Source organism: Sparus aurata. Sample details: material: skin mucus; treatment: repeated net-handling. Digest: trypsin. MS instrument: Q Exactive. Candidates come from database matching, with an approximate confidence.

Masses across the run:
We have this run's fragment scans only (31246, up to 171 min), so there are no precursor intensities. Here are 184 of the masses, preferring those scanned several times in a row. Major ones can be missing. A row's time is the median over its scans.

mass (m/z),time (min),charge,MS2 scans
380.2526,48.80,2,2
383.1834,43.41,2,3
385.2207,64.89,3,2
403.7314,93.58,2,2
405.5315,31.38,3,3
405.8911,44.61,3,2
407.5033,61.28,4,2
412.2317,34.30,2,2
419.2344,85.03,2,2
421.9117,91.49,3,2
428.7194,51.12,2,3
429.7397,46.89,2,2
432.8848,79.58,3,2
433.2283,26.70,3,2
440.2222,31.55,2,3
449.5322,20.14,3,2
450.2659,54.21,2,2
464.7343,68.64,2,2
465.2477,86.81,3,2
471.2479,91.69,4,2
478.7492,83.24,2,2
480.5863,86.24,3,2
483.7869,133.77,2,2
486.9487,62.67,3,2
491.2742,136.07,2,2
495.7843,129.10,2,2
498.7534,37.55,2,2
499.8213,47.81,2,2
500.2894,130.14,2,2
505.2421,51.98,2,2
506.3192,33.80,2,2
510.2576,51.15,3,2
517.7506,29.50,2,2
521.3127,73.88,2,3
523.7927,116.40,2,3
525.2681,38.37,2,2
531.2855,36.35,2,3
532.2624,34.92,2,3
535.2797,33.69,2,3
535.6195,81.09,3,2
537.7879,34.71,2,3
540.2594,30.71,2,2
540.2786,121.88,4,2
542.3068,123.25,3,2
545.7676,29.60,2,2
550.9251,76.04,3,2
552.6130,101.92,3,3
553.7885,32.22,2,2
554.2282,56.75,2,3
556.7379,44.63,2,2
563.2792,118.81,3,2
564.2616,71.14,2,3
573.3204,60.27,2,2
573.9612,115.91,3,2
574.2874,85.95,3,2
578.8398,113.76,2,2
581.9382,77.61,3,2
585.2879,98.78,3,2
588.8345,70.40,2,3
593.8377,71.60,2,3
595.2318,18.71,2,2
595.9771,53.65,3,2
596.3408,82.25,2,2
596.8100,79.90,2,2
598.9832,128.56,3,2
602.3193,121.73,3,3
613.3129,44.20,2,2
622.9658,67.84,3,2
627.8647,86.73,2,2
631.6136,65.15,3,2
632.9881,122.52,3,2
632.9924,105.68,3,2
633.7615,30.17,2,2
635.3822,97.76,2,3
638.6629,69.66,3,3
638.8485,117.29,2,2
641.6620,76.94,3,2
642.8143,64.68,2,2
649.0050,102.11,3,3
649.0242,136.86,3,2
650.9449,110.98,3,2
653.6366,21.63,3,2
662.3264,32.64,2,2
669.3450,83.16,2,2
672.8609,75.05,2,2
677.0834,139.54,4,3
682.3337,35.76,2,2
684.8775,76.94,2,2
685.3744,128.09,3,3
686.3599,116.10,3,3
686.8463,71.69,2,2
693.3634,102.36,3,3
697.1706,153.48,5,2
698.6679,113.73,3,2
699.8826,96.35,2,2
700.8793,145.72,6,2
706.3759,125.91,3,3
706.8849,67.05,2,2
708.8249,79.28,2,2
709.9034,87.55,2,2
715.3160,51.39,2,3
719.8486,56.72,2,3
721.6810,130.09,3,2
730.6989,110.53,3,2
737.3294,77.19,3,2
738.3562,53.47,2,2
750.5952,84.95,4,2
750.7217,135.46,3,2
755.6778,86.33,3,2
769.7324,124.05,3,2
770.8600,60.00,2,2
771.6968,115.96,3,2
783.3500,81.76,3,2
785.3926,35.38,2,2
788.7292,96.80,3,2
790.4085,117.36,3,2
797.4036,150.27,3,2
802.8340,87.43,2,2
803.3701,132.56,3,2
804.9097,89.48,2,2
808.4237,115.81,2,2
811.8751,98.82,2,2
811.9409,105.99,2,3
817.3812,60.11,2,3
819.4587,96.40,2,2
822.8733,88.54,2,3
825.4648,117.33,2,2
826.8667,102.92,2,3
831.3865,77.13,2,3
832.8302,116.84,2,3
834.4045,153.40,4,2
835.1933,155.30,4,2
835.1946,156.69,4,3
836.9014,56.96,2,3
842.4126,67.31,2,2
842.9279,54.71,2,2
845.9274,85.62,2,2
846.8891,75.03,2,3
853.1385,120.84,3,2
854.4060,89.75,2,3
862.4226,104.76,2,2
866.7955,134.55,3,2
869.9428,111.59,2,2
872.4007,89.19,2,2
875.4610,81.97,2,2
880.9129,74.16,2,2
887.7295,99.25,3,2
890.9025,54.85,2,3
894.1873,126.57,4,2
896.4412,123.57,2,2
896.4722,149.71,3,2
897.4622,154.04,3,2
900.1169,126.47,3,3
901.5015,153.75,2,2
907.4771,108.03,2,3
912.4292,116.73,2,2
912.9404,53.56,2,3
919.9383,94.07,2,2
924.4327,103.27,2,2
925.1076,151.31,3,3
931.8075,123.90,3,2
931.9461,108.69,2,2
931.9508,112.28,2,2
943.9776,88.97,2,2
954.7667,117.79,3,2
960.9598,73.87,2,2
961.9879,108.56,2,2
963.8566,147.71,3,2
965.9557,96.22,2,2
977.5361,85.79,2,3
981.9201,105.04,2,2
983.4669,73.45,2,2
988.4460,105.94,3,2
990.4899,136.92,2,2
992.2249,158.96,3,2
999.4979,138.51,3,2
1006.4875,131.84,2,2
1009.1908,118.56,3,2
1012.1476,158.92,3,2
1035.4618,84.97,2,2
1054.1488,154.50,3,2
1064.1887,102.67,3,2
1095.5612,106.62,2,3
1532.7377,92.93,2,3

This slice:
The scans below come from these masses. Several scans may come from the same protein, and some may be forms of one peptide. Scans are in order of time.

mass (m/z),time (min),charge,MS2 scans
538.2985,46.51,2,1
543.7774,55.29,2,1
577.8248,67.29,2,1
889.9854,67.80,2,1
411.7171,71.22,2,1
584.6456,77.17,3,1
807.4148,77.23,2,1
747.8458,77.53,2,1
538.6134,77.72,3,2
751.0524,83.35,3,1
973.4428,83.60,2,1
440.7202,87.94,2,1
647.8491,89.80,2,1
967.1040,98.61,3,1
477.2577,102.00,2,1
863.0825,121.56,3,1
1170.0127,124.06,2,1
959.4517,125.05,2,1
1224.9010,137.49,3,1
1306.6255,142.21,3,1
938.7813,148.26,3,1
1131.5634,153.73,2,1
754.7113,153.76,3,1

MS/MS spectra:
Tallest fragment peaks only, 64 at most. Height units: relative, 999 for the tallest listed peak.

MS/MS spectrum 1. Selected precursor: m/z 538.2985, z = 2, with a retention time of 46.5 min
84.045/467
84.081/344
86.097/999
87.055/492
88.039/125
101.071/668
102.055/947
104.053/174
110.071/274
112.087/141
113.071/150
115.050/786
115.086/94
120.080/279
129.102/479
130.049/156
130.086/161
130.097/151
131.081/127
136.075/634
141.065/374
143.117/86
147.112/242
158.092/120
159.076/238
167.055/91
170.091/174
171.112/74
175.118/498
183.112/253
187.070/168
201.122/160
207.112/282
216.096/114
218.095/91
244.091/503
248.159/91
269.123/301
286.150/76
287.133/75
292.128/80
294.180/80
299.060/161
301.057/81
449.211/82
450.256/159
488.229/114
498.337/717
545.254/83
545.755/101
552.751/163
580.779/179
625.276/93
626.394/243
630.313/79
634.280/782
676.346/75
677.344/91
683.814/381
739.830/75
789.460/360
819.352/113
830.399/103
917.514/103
Leading candidate: GTQYQPILR, high, 99%
Source protein: DNA (cytosine-5)-methyltransferase (DNMT1, A0A671WWL9)
Peak annotations: y1 175.12; y4 498.34; y5 626.39; y6 789.46; y7 917.51; b2 159.08; b3 287.13; y1-NH3 158.09; b2-H2O 141.07; b3-H2O 269.12; a2 131.08; imm. Q-NH3 84.05; imm. L/I 86.10; imm. Q 101.07; imm. R-NH3 112.09; imm. Y 136.08

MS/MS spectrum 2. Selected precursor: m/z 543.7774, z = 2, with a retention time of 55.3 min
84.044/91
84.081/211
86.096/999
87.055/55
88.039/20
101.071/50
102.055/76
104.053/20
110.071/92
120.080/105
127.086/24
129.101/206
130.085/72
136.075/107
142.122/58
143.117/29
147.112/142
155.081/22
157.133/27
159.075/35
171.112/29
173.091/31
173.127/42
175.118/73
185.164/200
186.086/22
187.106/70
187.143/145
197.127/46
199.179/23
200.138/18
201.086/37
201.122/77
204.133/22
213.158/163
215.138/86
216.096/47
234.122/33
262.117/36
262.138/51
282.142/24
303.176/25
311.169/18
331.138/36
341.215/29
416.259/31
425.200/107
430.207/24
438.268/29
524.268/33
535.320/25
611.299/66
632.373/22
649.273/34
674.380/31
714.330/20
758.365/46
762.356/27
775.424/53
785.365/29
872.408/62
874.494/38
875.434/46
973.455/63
Leading candidate: ITNFSVYDK, high, 99%
Source protein: DNA (cytosine-5)-methyltransferase (DNMT1, A0A671WWL9)
Peak annotations: y1 147.11; y2 262.14; y3 425.20; y4 524.27; y5 611.30; y6 758.37; y7 872.41; y8 973.46; b2 215.14; y1-H2O 129.10; y1-NH3 130.09; b2-H2O 197.13; b3-H2O 311.17; a2 187.14; int SV 187.11; int TN 216.10; int NF-CO 234.12; int NF 262.12; imm. K-NH3 84.08; imm. L/I 86.10; imm. N 87.06; imm. D 88.04; imm. F 120.08; imm. Y 136.08

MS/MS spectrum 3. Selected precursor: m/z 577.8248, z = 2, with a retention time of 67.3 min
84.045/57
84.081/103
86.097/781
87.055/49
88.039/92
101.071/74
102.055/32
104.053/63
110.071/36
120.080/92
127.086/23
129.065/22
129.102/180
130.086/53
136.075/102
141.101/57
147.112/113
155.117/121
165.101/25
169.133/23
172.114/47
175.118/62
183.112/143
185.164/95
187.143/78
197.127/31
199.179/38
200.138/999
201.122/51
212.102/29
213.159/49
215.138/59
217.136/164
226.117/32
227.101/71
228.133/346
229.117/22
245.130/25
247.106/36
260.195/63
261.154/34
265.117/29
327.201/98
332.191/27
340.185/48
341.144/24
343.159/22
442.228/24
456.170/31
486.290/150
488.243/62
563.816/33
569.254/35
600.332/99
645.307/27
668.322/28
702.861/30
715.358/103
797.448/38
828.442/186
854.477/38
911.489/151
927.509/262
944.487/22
Leading candidate: NIVLDNPEIK, high, 99%
Source protein: Protein-glutamine gamma-glutamyltransferase 2 (TGM2, A0A671XHI6)
Peak annotations: y1 147.11; y2 260.20; y4 486.29; y5 600.33; y6 715.36; y7 828.44; y8 927.51; b2 228.13; b3 327.20; y1-H2O 129.10; y1-NH3 130.09; a1 87.06; a2 200.14; int IV-CO 185.16; int LD-CO 201.12; int NP 212.10; int IV 213.16; int PE 227.10; int LD 229.12; int PEI 340.19; int NPE 341.14; int LDN 343.16; int VLDN 442.23; int DNPE 456.17; imm. E-H2O 84.05; imm. K-NH3 84.08; imm. L/I 86.10; imm. D 88.04; imm. E 102.06

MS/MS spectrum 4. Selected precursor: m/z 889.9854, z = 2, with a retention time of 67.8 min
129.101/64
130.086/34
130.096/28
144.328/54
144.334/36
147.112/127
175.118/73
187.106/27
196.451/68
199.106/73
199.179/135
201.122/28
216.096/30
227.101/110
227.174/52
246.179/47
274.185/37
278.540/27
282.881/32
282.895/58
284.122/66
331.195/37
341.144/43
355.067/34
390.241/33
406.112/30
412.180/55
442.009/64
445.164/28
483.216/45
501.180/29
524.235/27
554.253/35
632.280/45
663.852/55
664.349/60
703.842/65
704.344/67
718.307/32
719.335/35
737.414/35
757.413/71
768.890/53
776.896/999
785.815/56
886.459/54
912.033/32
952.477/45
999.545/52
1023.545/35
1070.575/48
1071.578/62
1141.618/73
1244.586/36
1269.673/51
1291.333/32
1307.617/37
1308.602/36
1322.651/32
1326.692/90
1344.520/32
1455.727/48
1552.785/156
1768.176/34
Leading candidate: LIPEGGAAALERPEEVK, high, 99%
Source protein: 2-oxoglutarate dehydrogenase complex component E1 (OGDH, A0A671TLU4)
Peak annotations: y1 147.11; y2 246.18; y6 757.41; y7 886.46; y8 999.55; y9 1070.58; y10 1141.62; y12 1269.67; y13 1326.69; y13++ 663.85; y14 1455.73; y15 1552.79; y15++ 776.90; b2 227.17; y1-H2O 129.10; y1-NH3 130.09; a2 199.18; int PE-CO 199.11; int PE 227.10; int PEG 284.12; int PEGG 341.14; int PEGGA 412.18; int PEGGAA 483.22; y13++ isotope 664.35; y9 isotope 1071.58

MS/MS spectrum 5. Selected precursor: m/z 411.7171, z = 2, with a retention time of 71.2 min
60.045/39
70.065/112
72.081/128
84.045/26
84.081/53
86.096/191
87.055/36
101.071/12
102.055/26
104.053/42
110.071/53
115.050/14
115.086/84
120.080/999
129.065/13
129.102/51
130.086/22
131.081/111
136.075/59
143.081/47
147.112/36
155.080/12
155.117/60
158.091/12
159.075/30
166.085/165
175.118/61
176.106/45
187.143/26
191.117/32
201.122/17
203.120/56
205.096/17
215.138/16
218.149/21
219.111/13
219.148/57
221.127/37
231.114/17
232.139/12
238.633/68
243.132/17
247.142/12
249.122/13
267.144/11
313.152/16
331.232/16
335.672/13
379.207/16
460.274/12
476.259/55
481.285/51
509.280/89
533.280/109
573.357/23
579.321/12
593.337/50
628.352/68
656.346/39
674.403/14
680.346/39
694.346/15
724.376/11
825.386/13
Leading candidate: AAFGPFGR, high, 99%
Source protein: Cytotoxic granule associated RNA binding protein TIA1 (tia1, A0A671XQA6)
Peak annotations: y1 175.12; y2 232.14; y3 379.21; y4 476.26; y4++ 238.63; y5 533.28; y5++ 267.14; y6 680.35; b2 143.08; y1-NH3 158.09; a2 115.09; int GP 155.08; int AF-CO 191.12; int FG 205.10; int AF 219.11; imm. P 70.07; imm. F 120.08

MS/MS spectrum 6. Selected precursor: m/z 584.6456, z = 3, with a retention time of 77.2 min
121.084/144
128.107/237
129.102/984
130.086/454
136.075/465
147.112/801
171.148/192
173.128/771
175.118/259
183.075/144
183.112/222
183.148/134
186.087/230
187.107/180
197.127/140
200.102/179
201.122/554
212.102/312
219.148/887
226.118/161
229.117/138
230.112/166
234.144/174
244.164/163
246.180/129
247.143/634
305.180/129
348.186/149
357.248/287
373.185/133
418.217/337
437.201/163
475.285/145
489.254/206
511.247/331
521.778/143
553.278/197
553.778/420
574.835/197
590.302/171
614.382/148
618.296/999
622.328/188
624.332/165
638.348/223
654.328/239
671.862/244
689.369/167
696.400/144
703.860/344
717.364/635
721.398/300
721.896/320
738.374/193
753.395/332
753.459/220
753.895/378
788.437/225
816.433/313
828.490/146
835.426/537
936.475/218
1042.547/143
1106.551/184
Leading candidate: RGFQEVVTPNIYNSK, fairly high, 90%
Source protein: threonine--tRNA ligase (TARS1, A0A671XGP8)
Peak annotations: y1 147.11; y2 234.14; y3 348.19; y4 511.25; y5 624.33; y6 738.37; y7 835.43; y7++ 418.22; y8 936.48; b4 489.25; b5 618.30; b6 717.36; b7 816.43; y1-H2O 129.10; y1-NH3 130.09; a5 590.30; a6 689.37; a7 788.44; imm. Y 136.08

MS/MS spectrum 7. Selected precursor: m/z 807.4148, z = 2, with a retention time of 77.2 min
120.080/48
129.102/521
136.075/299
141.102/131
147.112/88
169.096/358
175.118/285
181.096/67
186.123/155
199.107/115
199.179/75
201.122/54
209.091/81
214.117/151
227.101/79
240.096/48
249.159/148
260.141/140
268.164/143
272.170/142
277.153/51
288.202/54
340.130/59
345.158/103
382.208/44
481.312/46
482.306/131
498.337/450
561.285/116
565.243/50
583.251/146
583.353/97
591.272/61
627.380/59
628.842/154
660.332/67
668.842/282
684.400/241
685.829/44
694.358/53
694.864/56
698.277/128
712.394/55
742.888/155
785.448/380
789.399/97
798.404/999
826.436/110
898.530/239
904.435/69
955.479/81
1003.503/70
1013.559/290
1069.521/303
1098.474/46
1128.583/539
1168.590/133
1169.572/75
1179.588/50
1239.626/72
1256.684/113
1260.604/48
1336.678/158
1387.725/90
Leading candidate: EPMKDDLTGEPLIR, high, 99%
Source protein: Adenylate kinase 2, mitochondrial (AK2, A0A671XBJ9)
Peak annotations: y1 175.12; y2 288.20; y4 498.34; y5 627.38; y6 684.40; y7 785.45; y8 898.53; y9 1013.56; y10 1128.58; y11 1256.68; y11++ 628.84; y12 1387.73; y12++ 694.36; y13++ 742.89; b2 227.10; y4-NH3 481.31; b2-H2O 209.09; b3-H2O 340.13; b5-H2O 583.25; b6-H2O 698.28; b10-H2O 1098.47; a2 199.11; precursor-H2O++ 798.40; int MK 260.14; y12++ isotope 694.86

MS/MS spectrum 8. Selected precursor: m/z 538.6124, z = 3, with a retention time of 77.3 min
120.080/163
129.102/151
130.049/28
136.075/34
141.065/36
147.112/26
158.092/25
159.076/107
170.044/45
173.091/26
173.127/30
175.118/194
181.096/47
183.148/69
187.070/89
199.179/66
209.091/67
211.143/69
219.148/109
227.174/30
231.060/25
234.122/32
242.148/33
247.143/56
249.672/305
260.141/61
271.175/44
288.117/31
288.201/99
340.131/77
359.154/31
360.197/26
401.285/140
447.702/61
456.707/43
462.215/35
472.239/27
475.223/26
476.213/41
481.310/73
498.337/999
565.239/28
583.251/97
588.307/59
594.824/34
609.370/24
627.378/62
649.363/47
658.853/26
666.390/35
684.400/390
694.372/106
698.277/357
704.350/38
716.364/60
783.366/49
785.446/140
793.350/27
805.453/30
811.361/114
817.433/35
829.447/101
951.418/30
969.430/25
The same neutral mass as scan 7, at another charge and at about the same time. Shared peaks include scan 7's y1, y2, y4, y5, y6 and y7.
Leading candidate: EPMKDDLTGEPLIR, high, 99%
Source protein: Adenylate kinase 2, mitochondrial (AK2, A0A671XBJ9)
Peak annotations: y1 175.12; y2 288.20; y3 401.29; y4 498.34; y4++ 249.67; y5 627.38; y6 684.40; y7 785.45; y1-NH3 158.09; y2-NH3 271.18; y4-NH3 481.31; y5-H2O 609.37; y6-H2O 666.39; b2-H2O 209.09; b3-H2O 340.13; b5-H2O 583.25; b6-H2O 698.28; b7-H2O 811.36; b8-H2O++ 456.71; b9-H2O 969.43; int TG-H2O 141.07; int TG 159.08; int PL-CO 183.15; int GE 187.07; int LI-CO 199.18; int PL 211.14; int LI 227.17; int DD 231.06; int MK 260.14; int TGE 288.12; int KDD 359.15; int KDDL 472.24

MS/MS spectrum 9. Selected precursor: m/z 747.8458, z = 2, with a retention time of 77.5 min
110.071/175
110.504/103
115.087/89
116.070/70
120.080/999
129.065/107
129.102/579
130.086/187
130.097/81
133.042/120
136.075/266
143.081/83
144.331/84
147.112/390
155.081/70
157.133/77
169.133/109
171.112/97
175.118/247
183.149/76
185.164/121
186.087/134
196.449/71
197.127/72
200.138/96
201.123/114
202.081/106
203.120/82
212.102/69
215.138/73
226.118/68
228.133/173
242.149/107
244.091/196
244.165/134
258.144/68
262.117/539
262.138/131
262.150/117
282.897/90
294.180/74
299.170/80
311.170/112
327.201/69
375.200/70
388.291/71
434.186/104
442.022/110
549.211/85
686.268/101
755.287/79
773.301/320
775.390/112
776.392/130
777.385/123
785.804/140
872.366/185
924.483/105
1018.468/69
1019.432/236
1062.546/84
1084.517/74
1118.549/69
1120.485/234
Leading candidate: FNLTFVSHDGDDK, high, 99%
Source protein: threonine--tRNA ligase (TARS1, A0A671XGP8)
Peak annotations: y1 147.11; y2 262.14; y4 434.19; y5 549.21; y6 686.27; y7 773.30; y8 872.37; y9 1019.43; y10 1120.49; b2 262.12; b3 375.20; y1-H2O 129.10; y1-NH3 130.09; y7-H2O 755.29; int LT-H2O 197.13; int NL-CO 200.14; int LT 215.14; int NL 228.13; imm. H 110.07; imm. F 120.08

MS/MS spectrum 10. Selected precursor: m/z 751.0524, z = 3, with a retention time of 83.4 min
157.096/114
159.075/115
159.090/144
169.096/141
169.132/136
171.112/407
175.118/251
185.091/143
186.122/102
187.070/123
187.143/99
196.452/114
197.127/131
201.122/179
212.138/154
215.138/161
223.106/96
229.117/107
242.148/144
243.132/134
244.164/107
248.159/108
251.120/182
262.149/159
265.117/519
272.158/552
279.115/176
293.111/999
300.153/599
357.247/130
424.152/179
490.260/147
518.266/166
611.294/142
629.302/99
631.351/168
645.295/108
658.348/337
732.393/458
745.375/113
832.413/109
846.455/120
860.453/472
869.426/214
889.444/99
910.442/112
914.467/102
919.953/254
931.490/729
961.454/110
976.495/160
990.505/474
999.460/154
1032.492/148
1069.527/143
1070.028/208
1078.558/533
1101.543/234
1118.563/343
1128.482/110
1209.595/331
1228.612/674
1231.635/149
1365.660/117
Leading candidate: LGELTMQLHPVAESSPAGGQTK, high, 99%
Source protein: Chromosome 17 open reading frame 49 (C17orf49, A0A671XHL4)
Peak annotations: y2 248.16; y5 490.26; y7 658.35; y8 745.38; y9 832.41; y10 961.45; y11 1032.49; y13 1228.61; y14 1365.66; y17++ 869.43; y18++ 919.95; y19++ 976.50; y21++ 1069.53; b2 171.11; b3 300.15; a3 272.16; y21++ isotope 1070.03
Probable second peptide in the scan: YEMFAQTLQQSR, charge 2, m/z 751.36; its peaks: y1 175.12; y2 262.15; b2 293.11; b3 424.15; y4 518.27; y5 631.35; y6 732.39; y7 860.45; y8 931.49; y9 1078.56; y10 1209.60

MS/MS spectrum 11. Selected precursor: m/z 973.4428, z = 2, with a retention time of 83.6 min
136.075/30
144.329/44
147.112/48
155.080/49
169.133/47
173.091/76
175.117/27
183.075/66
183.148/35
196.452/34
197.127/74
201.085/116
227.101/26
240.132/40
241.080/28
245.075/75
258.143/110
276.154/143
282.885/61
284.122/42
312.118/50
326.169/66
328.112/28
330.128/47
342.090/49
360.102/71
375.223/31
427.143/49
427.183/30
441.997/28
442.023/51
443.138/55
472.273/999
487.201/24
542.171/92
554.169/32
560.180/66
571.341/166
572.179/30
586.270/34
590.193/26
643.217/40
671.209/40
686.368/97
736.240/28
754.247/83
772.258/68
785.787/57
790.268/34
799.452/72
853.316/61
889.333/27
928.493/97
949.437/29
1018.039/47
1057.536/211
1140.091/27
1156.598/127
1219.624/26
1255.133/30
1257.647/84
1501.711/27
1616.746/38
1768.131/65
Leading candidate: EAEDDETVEEIDVPVEK, high, 99%
Source protein: DNA (cytosine-5)-methyltransferase (DNMT1, A0A671WWL9)
Peak annotations: y1 147.11; y2 276.15; y3 375.22; y4 472.27; y5 571.34; y6 686.37; y7 799.45; y8 928.49; y9 1057.54; y10 1156.60; y11 1257.65; y13 1501.71; y14 1616.75; b2 201.09; b3 330.13; b5 560.18; b7 790.27; b8 889.33; y2-H2O 258.14; b2-H2O 183.08; b3-H2O 312.12; b4-H2O 427.14; b5-H2O 542.17; b6-H2O 671.21; b7-H2O 772.26; a2 173.09; int VP-CO 169.13; int VP 197.13; int ED 245.08; int PVE 326.17; int EDD-H2O 342.09; int EDD 360.10; int EEID 487.20

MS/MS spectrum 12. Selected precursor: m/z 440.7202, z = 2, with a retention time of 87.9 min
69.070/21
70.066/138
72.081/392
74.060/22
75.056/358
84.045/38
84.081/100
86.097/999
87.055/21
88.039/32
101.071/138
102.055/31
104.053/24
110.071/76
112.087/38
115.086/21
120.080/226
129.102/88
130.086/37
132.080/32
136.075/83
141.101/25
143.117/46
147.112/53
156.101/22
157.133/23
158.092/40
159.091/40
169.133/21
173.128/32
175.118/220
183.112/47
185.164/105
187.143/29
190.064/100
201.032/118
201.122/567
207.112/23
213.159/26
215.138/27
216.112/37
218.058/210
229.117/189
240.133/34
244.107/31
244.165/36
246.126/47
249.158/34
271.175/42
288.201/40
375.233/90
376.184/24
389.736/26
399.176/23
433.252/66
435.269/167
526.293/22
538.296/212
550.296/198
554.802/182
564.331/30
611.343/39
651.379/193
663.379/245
Leading candidate: GC[Carbamidomethyl]LDFLR, high, 99%
Source protein: threonine--tRNA ligase (TARS1, A0A671XGP8)
Peak annotations: y1 175.12; y2 288.20; y3 435.27; y4 550.30; y5 663.38; b2 218.06; y1-NH3 158.09; y2-NH3 271.18; a2 190.06; int LDF 376.18; imm. L/I 86.10; imm. D 88.04; imm. R-NH3 112.09; imm. F 120.08

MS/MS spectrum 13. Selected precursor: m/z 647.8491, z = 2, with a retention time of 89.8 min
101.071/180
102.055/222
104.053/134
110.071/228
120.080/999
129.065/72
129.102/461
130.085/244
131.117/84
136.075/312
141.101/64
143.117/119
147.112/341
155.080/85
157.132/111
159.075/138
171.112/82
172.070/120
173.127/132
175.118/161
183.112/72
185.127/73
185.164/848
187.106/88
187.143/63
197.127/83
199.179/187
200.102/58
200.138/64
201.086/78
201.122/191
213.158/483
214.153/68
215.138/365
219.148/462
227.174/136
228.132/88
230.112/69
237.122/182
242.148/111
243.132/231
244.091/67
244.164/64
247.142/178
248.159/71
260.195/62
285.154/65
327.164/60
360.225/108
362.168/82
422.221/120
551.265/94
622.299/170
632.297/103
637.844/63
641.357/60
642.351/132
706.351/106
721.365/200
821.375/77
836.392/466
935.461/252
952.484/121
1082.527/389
Leading candidate: LVFVDVAESSTK, high, 99%
Source protein: Ubiquitin-conjugating enzyme E2 variant 3-like (uevld, A0A671XVE8)
Peak annotations: y1 147.11; y2 248.16; y4 422.22; y5 551.27; y6 622.30; y7 721.37; y8 836.39; y9 935.46; y10 1082.53; b2 213.16; b3 360.23; y1-H2O 129.10; y1-NH3 130.09; a2 185.16; int VA-CO 143.12; int VA 171.11; int AE 201.09; int VF-CO 219.15; int VF 247.14; int FVD 362.17; imm. E 102.06; imm. F 120.08

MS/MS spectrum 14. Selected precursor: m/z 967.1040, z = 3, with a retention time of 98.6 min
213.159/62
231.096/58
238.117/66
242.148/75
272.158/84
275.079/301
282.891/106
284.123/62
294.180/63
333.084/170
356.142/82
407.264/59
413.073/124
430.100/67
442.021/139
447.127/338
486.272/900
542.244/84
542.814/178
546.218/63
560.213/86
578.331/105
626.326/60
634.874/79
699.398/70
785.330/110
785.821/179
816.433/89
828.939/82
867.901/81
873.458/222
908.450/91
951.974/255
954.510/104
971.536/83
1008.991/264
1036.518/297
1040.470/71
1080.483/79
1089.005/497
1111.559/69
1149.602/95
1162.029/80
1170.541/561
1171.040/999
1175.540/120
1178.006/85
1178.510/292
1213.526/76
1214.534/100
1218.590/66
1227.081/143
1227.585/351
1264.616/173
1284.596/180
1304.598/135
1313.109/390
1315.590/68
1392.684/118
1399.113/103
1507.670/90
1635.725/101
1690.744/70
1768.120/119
Leading candidate: NC[Carbamidomethyl]GDIYC[Carbamidomethyl]NSC[Carbamidomethyl]SGNELALPSYPRPVR, high, 99%
Source protein: RUN and FYVE domain containing 1 (RUFY1, A0A671U8R6)
Peak annotations: y8 971.54; y8++ 486.27; y9++ 542.81; y10++ 578.33; y11++ 634.87; y12++ 699.40; y16++ 908.45; y17++ 951.97; y18++ 1008.99; y19++ 1089.01; y20++ 1170.54; y21++ 1227.08; y22++ 1284.60; y23++ 1313.11; b2 275.08; b4 447.13; b5 560.21; y8-NH3 954.51; y20-NH3++ 1162.03; y23-NH3++ 1304.60; b4-NH3 430.10; int C[Carbamidomethyl]GD 333.08; y20++ isotope 1171.04; y21++ isotope 1227.59

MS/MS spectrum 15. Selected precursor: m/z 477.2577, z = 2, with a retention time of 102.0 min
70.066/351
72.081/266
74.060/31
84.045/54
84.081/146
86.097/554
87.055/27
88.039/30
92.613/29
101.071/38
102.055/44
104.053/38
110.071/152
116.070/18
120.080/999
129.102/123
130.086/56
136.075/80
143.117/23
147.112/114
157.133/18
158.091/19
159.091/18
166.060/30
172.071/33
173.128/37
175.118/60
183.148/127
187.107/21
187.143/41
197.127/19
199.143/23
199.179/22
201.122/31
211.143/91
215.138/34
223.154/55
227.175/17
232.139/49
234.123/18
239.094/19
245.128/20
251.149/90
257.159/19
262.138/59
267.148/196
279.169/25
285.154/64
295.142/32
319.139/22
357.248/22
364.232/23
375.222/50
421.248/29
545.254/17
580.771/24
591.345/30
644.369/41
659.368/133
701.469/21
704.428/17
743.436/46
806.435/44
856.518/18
Leading candidate: FFGNILDK, high, 99%
Source protein: DNA (cytosine-5)-methyltransferase (DNMT1, A0A671WWL9)
Peak annotations: y1 147.11; y2 262.14; y3 375.22; y6 659.37; y7 806.44; b2 295.14; y1-H2O 129.10; y1-NH3 130.09; a2 267.15; int GN 172.07; int IL-CO 199.18; int IL 227.18; int GNI 285.15; int FGN 319.14; imm. K-NH3 84.08; imm. L/I 86.10; imm. N 87.06; imm. D 88.04; imm. F 120.08

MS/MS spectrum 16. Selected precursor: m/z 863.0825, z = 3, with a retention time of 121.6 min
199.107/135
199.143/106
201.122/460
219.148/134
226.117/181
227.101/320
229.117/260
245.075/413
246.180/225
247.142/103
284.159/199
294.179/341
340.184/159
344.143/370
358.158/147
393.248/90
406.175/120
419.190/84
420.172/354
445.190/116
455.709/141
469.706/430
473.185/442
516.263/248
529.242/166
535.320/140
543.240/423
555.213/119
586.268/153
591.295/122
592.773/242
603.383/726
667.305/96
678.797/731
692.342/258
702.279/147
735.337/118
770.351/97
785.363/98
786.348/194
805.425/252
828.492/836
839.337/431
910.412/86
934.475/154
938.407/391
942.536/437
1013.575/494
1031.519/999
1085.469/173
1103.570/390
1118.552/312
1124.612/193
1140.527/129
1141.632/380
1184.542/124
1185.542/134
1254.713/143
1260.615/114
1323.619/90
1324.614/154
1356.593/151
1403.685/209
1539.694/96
Leading candidate: DTSNHFHVFVGDLSPEITTEDVK, high, 99%
Source protein: Cytotoxic granule associated RNA binding protein TIA1 (tia1, A0A671XQA6)
Peak annotations: y2 246.18; y5 591.30; y6 692.34; y7 805.43; y8 934.48; y9 1031.52; y9++ 516.26; y10 1118.55; y13 1403.69; b5 555.21; b6 702.28; b7 839.34; b7++ 420.17; b8 938.41; b8++ 469.71; b9 1085.47; b9++ 543.24; b10 1184.54; b10++ 592.77; b12 1356.59; b12++ 678.80; b13++ 735.34; a8 910.41; int PE-CO 199.11; int LS 201.12; int VF-CO 219.15; int PE 227.10; int ED 245.08; int VF 247.14; int PEI 340.18; int FVGD 419.19; int TEDV 445.19; b10 isotope 1185.54
Probable second peptide in the scan: DLDELQANPQPLVFK, charge 2, m/z 863.95; its peaks: b2 229.12; y2 294.18; b3 344.14; y3 393.25; b4 473.19; b5 586.27; y5 603.38; b7 785.36; y7 828.49; y8 942.54; y9 1013.58; y10 1141.63; y11 1254.71

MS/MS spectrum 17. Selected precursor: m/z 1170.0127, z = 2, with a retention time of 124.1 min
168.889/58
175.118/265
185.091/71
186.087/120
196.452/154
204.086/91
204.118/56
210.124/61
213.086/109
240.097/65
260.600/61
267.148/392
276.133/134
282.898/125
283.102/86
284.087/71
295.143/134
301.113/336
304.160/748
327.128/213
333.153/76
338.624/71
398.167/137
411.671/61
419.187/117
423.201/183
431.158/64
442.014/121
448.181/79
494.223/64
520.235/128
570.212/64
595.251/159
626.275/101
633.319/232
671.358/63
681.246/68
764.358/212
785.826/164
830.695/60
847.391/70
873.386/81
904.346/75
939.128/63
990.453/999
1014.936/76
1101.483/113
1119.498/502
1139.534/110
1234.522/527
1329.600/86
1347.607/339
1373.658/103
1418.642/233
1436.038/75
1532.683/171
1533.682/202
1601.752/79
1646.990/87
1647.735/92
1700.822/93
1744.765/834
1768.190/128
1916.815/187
Leading candidate: FFQGDPDNALDEPEMLTDER, high, 99%
Source protein: DNA (cytosine-5)-methyltransferase (DNMT1, A0A671WWL9)
Peak annotations: y1 175.12; y2 304.16; y3 419.19; y4 520.24; y5 633.32; y6 764.36; y8 990.45; y9 1119.50; y10 1234.52; y11 1347.61; y12 1418.64; y13 1532.68; y15 1744.77; y17 1916.82; b2 295.14; b3 423.20; b5 595.25; y9-H2O 1101.48; y11-H2O 1329.60; b8-NH3 904.35; a2 267.15; int DP-CO 185.09; int QG 186.09; int DP 213.09; int FQ 276.13; int QGD 301.11; int PDN 327.13; int FQG 333.15; int QGDP 398.17; int FQGD 448.18; int PDNALD 626.28; y13 isotope 1533.68

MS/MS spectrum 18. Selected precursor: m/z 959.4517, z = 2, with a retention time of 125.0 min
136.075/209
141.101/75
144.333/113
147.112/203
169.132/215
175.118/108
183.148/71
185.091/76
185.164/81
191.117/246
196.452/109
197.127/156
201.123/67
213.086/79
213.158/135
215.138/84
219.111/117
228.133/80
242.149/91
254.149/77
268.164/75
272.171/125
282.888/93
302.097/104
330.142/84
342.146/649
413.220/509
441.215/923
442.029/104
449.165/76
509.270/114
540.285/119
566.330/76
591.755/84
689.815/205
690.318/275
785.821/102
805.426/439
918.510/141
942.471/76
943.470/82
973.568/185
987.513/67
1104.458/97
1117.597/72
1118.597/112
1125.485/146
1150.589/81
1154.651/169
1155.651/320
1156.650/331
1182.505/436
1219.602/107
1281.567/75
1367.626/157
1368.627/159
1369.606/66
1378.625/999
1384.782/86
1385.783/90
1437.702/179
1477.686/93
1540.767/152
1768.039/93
Leading candidate: [Gln->pyro-Glu]-QVMVVPVGPTC[Carbamidomethyl]EEYAQK, fairly high, 90%
Source protein: threonine--tRNA ligase (TARS1, A0A671XGP8)
Peak annotations: y1 147.11; y4 509.27; y9 1125.49; y10 1182.51; y10++ 591.76; y11 1281.57; y12 1378.63; y12++ 689.82; y13 1477.69; b3 342.15; b4 441.22; b5 540.29; a4 413.22; int PVG 254.15; imm. Y 136.08; y12++ isotope 690.32

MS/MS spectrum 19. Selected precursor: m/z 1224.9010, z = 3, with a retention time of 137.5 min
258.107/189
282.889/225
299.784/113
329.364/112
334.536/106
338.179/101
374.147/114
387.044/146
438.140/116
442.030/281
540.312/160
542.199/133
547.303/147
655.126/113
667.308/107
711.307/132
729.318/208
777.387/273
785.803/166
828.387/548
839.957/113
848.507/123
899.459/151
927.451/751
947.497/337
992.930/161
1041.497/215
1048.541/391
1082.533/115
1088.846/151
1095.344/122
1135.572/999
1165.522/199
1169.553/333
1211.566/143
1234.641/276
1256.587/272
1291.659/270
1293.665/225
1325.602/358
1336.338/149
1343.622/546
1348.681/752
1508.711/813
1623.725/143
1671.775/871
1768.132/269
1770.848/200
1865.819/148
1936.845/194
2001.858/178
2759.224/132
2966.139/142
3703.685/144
Leading candidate: HLSFDEVVNQSSPSNC[Carbamidomethyl]TVYC[Carbamidomethyl]GGVSTGLTEQLMR, high, 99%
Source protein: Cytotoxic granule associated RNA binding protein TIA1 (tia1, A0A671XQA6)
Peak annotations: y4 547.30; y6 777.39; y8 947.50; y9 1048.54; y10 1135.57; y11 1234.64; y12 1291.66; y13 1348.68; y14 1508.71; y15 1671.78; y16 1770.85; y21++ 1165.52; b3 338.18; b6 729.32; b7 828.39; b8 927.45; b9 1041.50; b10 1169.55; b11 1256.59; b12 1343.62; b6-H2O 711.31; b12-H2O 1325.60; b15-H2O 1623.73; b18-NH3++ 992.93; a8 899.46; int EQ 258.11; int C[Carbamidomethyl]GGV 374.15; int YC[Carbamidomethyl]GG 438.14

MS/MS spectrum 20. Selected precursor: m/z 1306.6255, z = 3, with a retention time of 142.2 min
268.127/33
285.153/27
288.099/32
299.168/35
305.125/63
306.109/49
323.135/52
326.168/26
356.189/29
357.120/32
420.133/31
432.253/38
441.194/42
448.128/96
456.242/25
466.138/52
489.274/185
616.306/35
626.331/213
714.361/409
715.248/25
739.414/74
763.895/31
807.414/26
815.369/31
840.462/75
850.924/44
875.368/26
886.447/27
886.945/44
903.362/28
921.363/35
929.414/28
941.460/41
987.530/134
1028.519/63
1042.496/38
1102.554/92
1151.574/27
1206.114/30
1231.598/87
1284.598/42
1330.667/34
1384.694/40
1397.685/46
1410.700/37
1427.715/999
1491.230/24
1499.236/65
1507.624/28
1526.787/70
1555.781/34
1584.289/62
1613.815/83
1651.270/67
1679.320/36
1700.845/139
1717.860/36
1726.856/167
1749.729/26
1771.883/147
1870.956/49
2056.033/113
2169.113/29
Leading candidate: SMSC[Carbamidomethyl]PSTGLTEENLNQIGQVASSVPVEDFTIHGGLSR, high, 99%
Source protein: 2-oxoglutarate dehydrogenase complex component E1 (OGDH, A0A671TLU4)
Peak annotations: y4 432.25; y5 489.27; y6 626.33; y7 739.41; y8 840.46; y9 987.53; y10 1102.55; y11 1231.60; y11++ 616.31; y12 1330.67; y13 1427.72; y13++ 714.36; y14 1526.79; y14++ 763.90; y15 1613.82; y15++ 807.41; y16 1700.85; y16++ 850.92; y17 1771.88; y17++ 886.45; y18 1870.96; y20 2056.03; y20++ 1028.52; y21 2169.11; y23++ 1206.11; y28++ 1499.24; y29++ 1555.78; y30++ 1584.29; y33++ 1726.86; b3 306.11; b4 466.14; b14 1507.62; b16 1749.73; y13-NH3 1410.70; y33-H2O++ 1717.86; b3-H2O 288.10; b4-H2O 448.13; b9-H2O 903.36; int GQV 285.15; int QIG 299.17; int PVE 326.17; int LNQ 356.19; int PVED 441.19; int PSTGL 456.24; y17++ isotope 886.95

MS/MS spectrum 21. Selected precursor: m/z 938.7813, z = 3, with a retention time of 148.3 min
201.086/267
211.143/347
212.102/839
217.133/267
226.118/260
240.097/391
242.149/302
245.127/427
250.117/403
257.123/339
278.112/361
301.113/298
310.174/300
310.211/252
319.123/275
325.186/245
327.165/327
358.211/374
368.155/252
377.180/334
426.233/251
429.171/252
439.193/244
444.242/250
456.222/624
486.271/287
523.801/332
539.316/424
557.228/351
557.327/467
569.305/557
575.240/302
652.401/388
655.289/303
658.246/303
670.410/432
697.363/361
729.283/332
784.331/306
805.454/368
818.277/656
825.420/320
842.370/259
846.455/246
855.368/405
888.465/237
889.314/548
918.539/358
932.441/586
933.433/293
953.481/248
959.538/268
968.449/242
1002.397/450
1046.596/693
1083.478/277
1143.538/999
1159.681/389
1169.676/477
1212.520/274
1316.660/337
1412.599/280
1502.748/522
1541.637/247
Leading candidate: GTSVVLIC[Carbamidomethyl]PQDGMEAIPNPFIQQQDG, fairly high, 90%
Source protein: U6 snRNA-associated Sm-like protein LSm7 (LSM7, A0A671YX64)
Peak annotations: y3 319.12; y5 575.24; y8 932.44; y10 1143.54; b5 444.24; b6 557.33; b7 670.41; y3-H2O 301.11; y4-H2O 429.17; y5-H2O 557.23; b4-H2O 327.17; b5-H2O 426.23; b6-H2O 539.32; b7-H2O 652.40; int IPN 325.19; int PFI 358.21; int PNPF 456.22; int VLIC[Carbamidomethyl] 486.27; int PNPFI 569.31; int PQDGME 658.25; int PNPFIQ 697.36
Probable second peptide in the scan: LAIAHADLLQLLEAEEDLAESEEYK, charge 3, m/z 938.47; its peaks: y2 310.17; y5 655.29; y6 784.33; b8 805.45; y7 855.37; b9 918.54; y8 968.45; b10 1046.60; y9 1083.48; b11 1159.68; y10 1212.52; y12 1412.60; y13 1541.64

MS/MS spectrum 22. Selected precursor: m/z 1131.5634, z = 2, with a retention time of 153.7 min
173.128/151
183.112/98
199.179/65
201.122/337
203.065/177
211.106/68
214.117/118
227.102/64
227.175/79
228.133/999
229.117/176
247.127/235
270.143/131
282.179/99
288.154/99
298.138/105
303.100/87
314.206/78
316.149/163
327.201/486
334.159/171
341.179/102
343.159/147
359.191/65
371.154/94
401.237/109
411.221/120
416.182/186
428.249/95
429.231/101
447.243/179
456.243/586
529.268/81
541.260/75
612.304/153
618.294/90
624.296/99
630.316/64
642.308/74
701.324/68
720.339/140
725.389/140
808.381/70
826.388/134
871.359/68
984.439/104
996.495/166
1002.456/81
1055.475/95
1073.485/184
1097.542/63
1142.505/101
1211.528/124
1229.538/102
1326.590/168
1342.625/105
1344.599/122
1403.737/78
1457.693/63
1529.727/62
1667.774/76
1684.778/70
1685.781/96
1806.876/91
Leading candidate: INVEPDGTGLTC[Carbamidomethyl]SLASSILSDL, high, 99%
Source protein: Peroxiredoxin-5 (PRDX5, G0T336)
Peak annotations: y2 247.13; y3 334.16; y4 447.24; y18 1806.88; b2 228.13; b3 327.20; b4 456.24; b8 826.39; b10 996.50; b11 1097.54; b13 1344.60; b14 1457.69; y2-H2O 229.12; y3-H2O 316.15; y4-H2O 429.23; b2-NH3 211.11; b8-H2O 808.38; b13-H2O 1326.59; b17-H2O 1684.78; a4 428.25; int SL-CO 173.13; int SL-H2O 183.11; int IL-CO 199.18; int SL 201.12; int SD 203.07; int NV 214.12; int EP 227.10; int IL 227.18; int SSI-H2O 270.14; int SSI 288.15; int SIL 314.21; int NVE 343.16; int SLAS 359.19; int PDGT 371.15; int SSIL 401.24; int PDGTGL 541.26; b17-H2O isotope 1685.78

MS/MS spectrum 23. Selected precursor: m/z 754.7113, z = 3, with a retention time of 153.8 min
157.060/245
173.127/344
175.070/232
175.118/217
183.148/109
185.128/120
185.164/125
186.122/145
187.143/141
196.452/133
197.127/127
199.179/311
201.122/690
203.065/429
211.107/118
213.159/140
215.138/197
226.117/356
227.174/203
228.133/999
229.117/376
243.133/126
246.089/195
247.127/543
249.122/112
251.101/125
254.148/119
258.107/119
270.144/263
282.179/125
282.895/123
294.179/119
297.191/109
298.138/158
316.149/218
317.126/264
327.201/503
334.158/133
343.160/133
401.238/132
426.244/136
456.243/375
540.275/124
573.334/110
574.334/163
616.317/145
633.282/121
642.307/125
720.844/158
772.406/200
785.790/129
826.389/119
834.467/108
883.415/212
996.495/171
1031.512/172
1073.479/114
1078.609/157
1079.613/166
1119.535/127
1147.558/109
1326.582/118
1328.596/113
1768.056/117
The same neutral mass as scan 22, at another charge and at about the same time. Recurring here: scan 22's b2, b3, b4, b8, b10, y2 and y3.
Leading candidate: INVEPDGTGLTC[Carbamidomethyl]SLASSILSDL, fairly high, 90%
Source protein: Peroxiredoxin-5 (PRDX5, G0T336)
Peak annotations: y2 247.13; y3 334.16; b2 228.13; b3 327.20; b4 456.24; b8 826.39; b9 883.42; b10 996.50; y2-H2O 229.12; y3-H2O 316.15; y11-H2O 1147.56; b2-NH3 211.11; b13-H2O 1326.58; int NVE 343.16; int SSIL 401.24

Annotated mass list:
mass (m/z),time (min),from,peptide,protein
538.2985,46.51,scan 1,GTQYQPILR,DNMT1
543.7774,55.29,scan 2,ITNFSVYDK,DNMT1
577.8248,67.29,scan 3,NIVLDNPEIK,TGM2
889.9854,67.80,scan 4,LIPEGGAAALERPEEVK,OGDH
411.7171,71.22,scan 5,AAFGPFGR,tia1
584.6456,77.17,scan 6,RGFQEVVTPNIYNSK,TARS1
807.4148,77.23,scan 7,EPMKDDLTGEPLIR,AK2
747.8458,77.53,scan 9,FNLTFVSHDGDDK,TARS1
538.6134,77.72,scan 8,EPMKDDLTGEPLIR,AK2
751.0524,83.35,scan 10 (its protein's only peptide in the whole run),LGELTMQLHPVAESSPAGGQTK,C17orf49 (rests on one peptide)
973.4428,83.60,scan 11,EAEDDETVEEIDVPVEK,DNMT1
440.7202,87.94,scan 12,GC[Carbamidomethyl]LDFLR,TARS1
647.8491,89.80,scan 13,LVFVDVAESSTK,uevld
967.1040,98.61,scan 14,NC[Carbamidomethyl]GDIYC[Carbamidomethyl]NSC[Carbamidomethyl]SGNELALPSYPRPVR,RUFY1
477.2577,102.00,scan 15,FFGNILDK,DNMT1
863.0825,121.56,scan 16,DTSNHFHVFVGDLSPEITTEDVK,tia1
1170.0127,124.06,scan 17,FFQGDPDNALDEPEMLTDER,DNMT1
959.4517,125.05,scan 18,[Gln->pyro-Glu]-QVMVVPVGPTC[Carbamidomethyl]EEYAQK,TARS1
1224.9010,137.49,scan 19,HLSFDEVVNQSSPSNC[Carbamidomethyl]TVYC[Carbamidomethyl]GGVSTGLTEQLMR,tia1
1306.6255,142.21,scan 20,SMSC[Carbamidomethyl]PSTGLTEENLNQIGQVASSVPVEDFTIHGGLSR,OGDH
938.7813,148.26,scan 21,GTSVVLIC[Carbamidomethyl]PQDGMEAIPNPFIQQQDG,LSM7
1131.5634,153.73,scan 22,INVEPDGTGLTC[Carbamidomethyl]SLASSILSDL,PRDX5
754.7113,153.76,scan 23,INVEPDGTGLTC[Carbamidomethyl]SLASSILSDL,PRDX5

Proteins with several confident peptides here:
- Scans 1, 2, 11, 15 and 17: 5 peptides of DNA (cytosine-5)-methyltransferase (DNMT1, A0A671WWL9). These scans cover residues 250-269, 291-299, 581-597, 1293-1301 and 1455-1462 of its 1538 residues.
- Scans 4 and 20: 2 peptides of 2-oxoglutarate dehydrogenase complex component E1 (OGDH, A0A671TLU4). These scans cover residues 596-632 and 878-894 of its 1018 residues.
- Scans 5, 16 and 19: 3 peptides of Cytotoxic granule associated RNA binding protein TIA1 (tia1, A0A671XQA6). These scans cover residues 90-120 and 188-220 of its 386 residues.
- Scans 6, 9, 12 and 18: 4 peptides of threonine--tRNA ligase (TARS1, A0A671XGP8). These scans cover residues 366-380, 477-483, 570-582 and 619-635 of its 722 residues.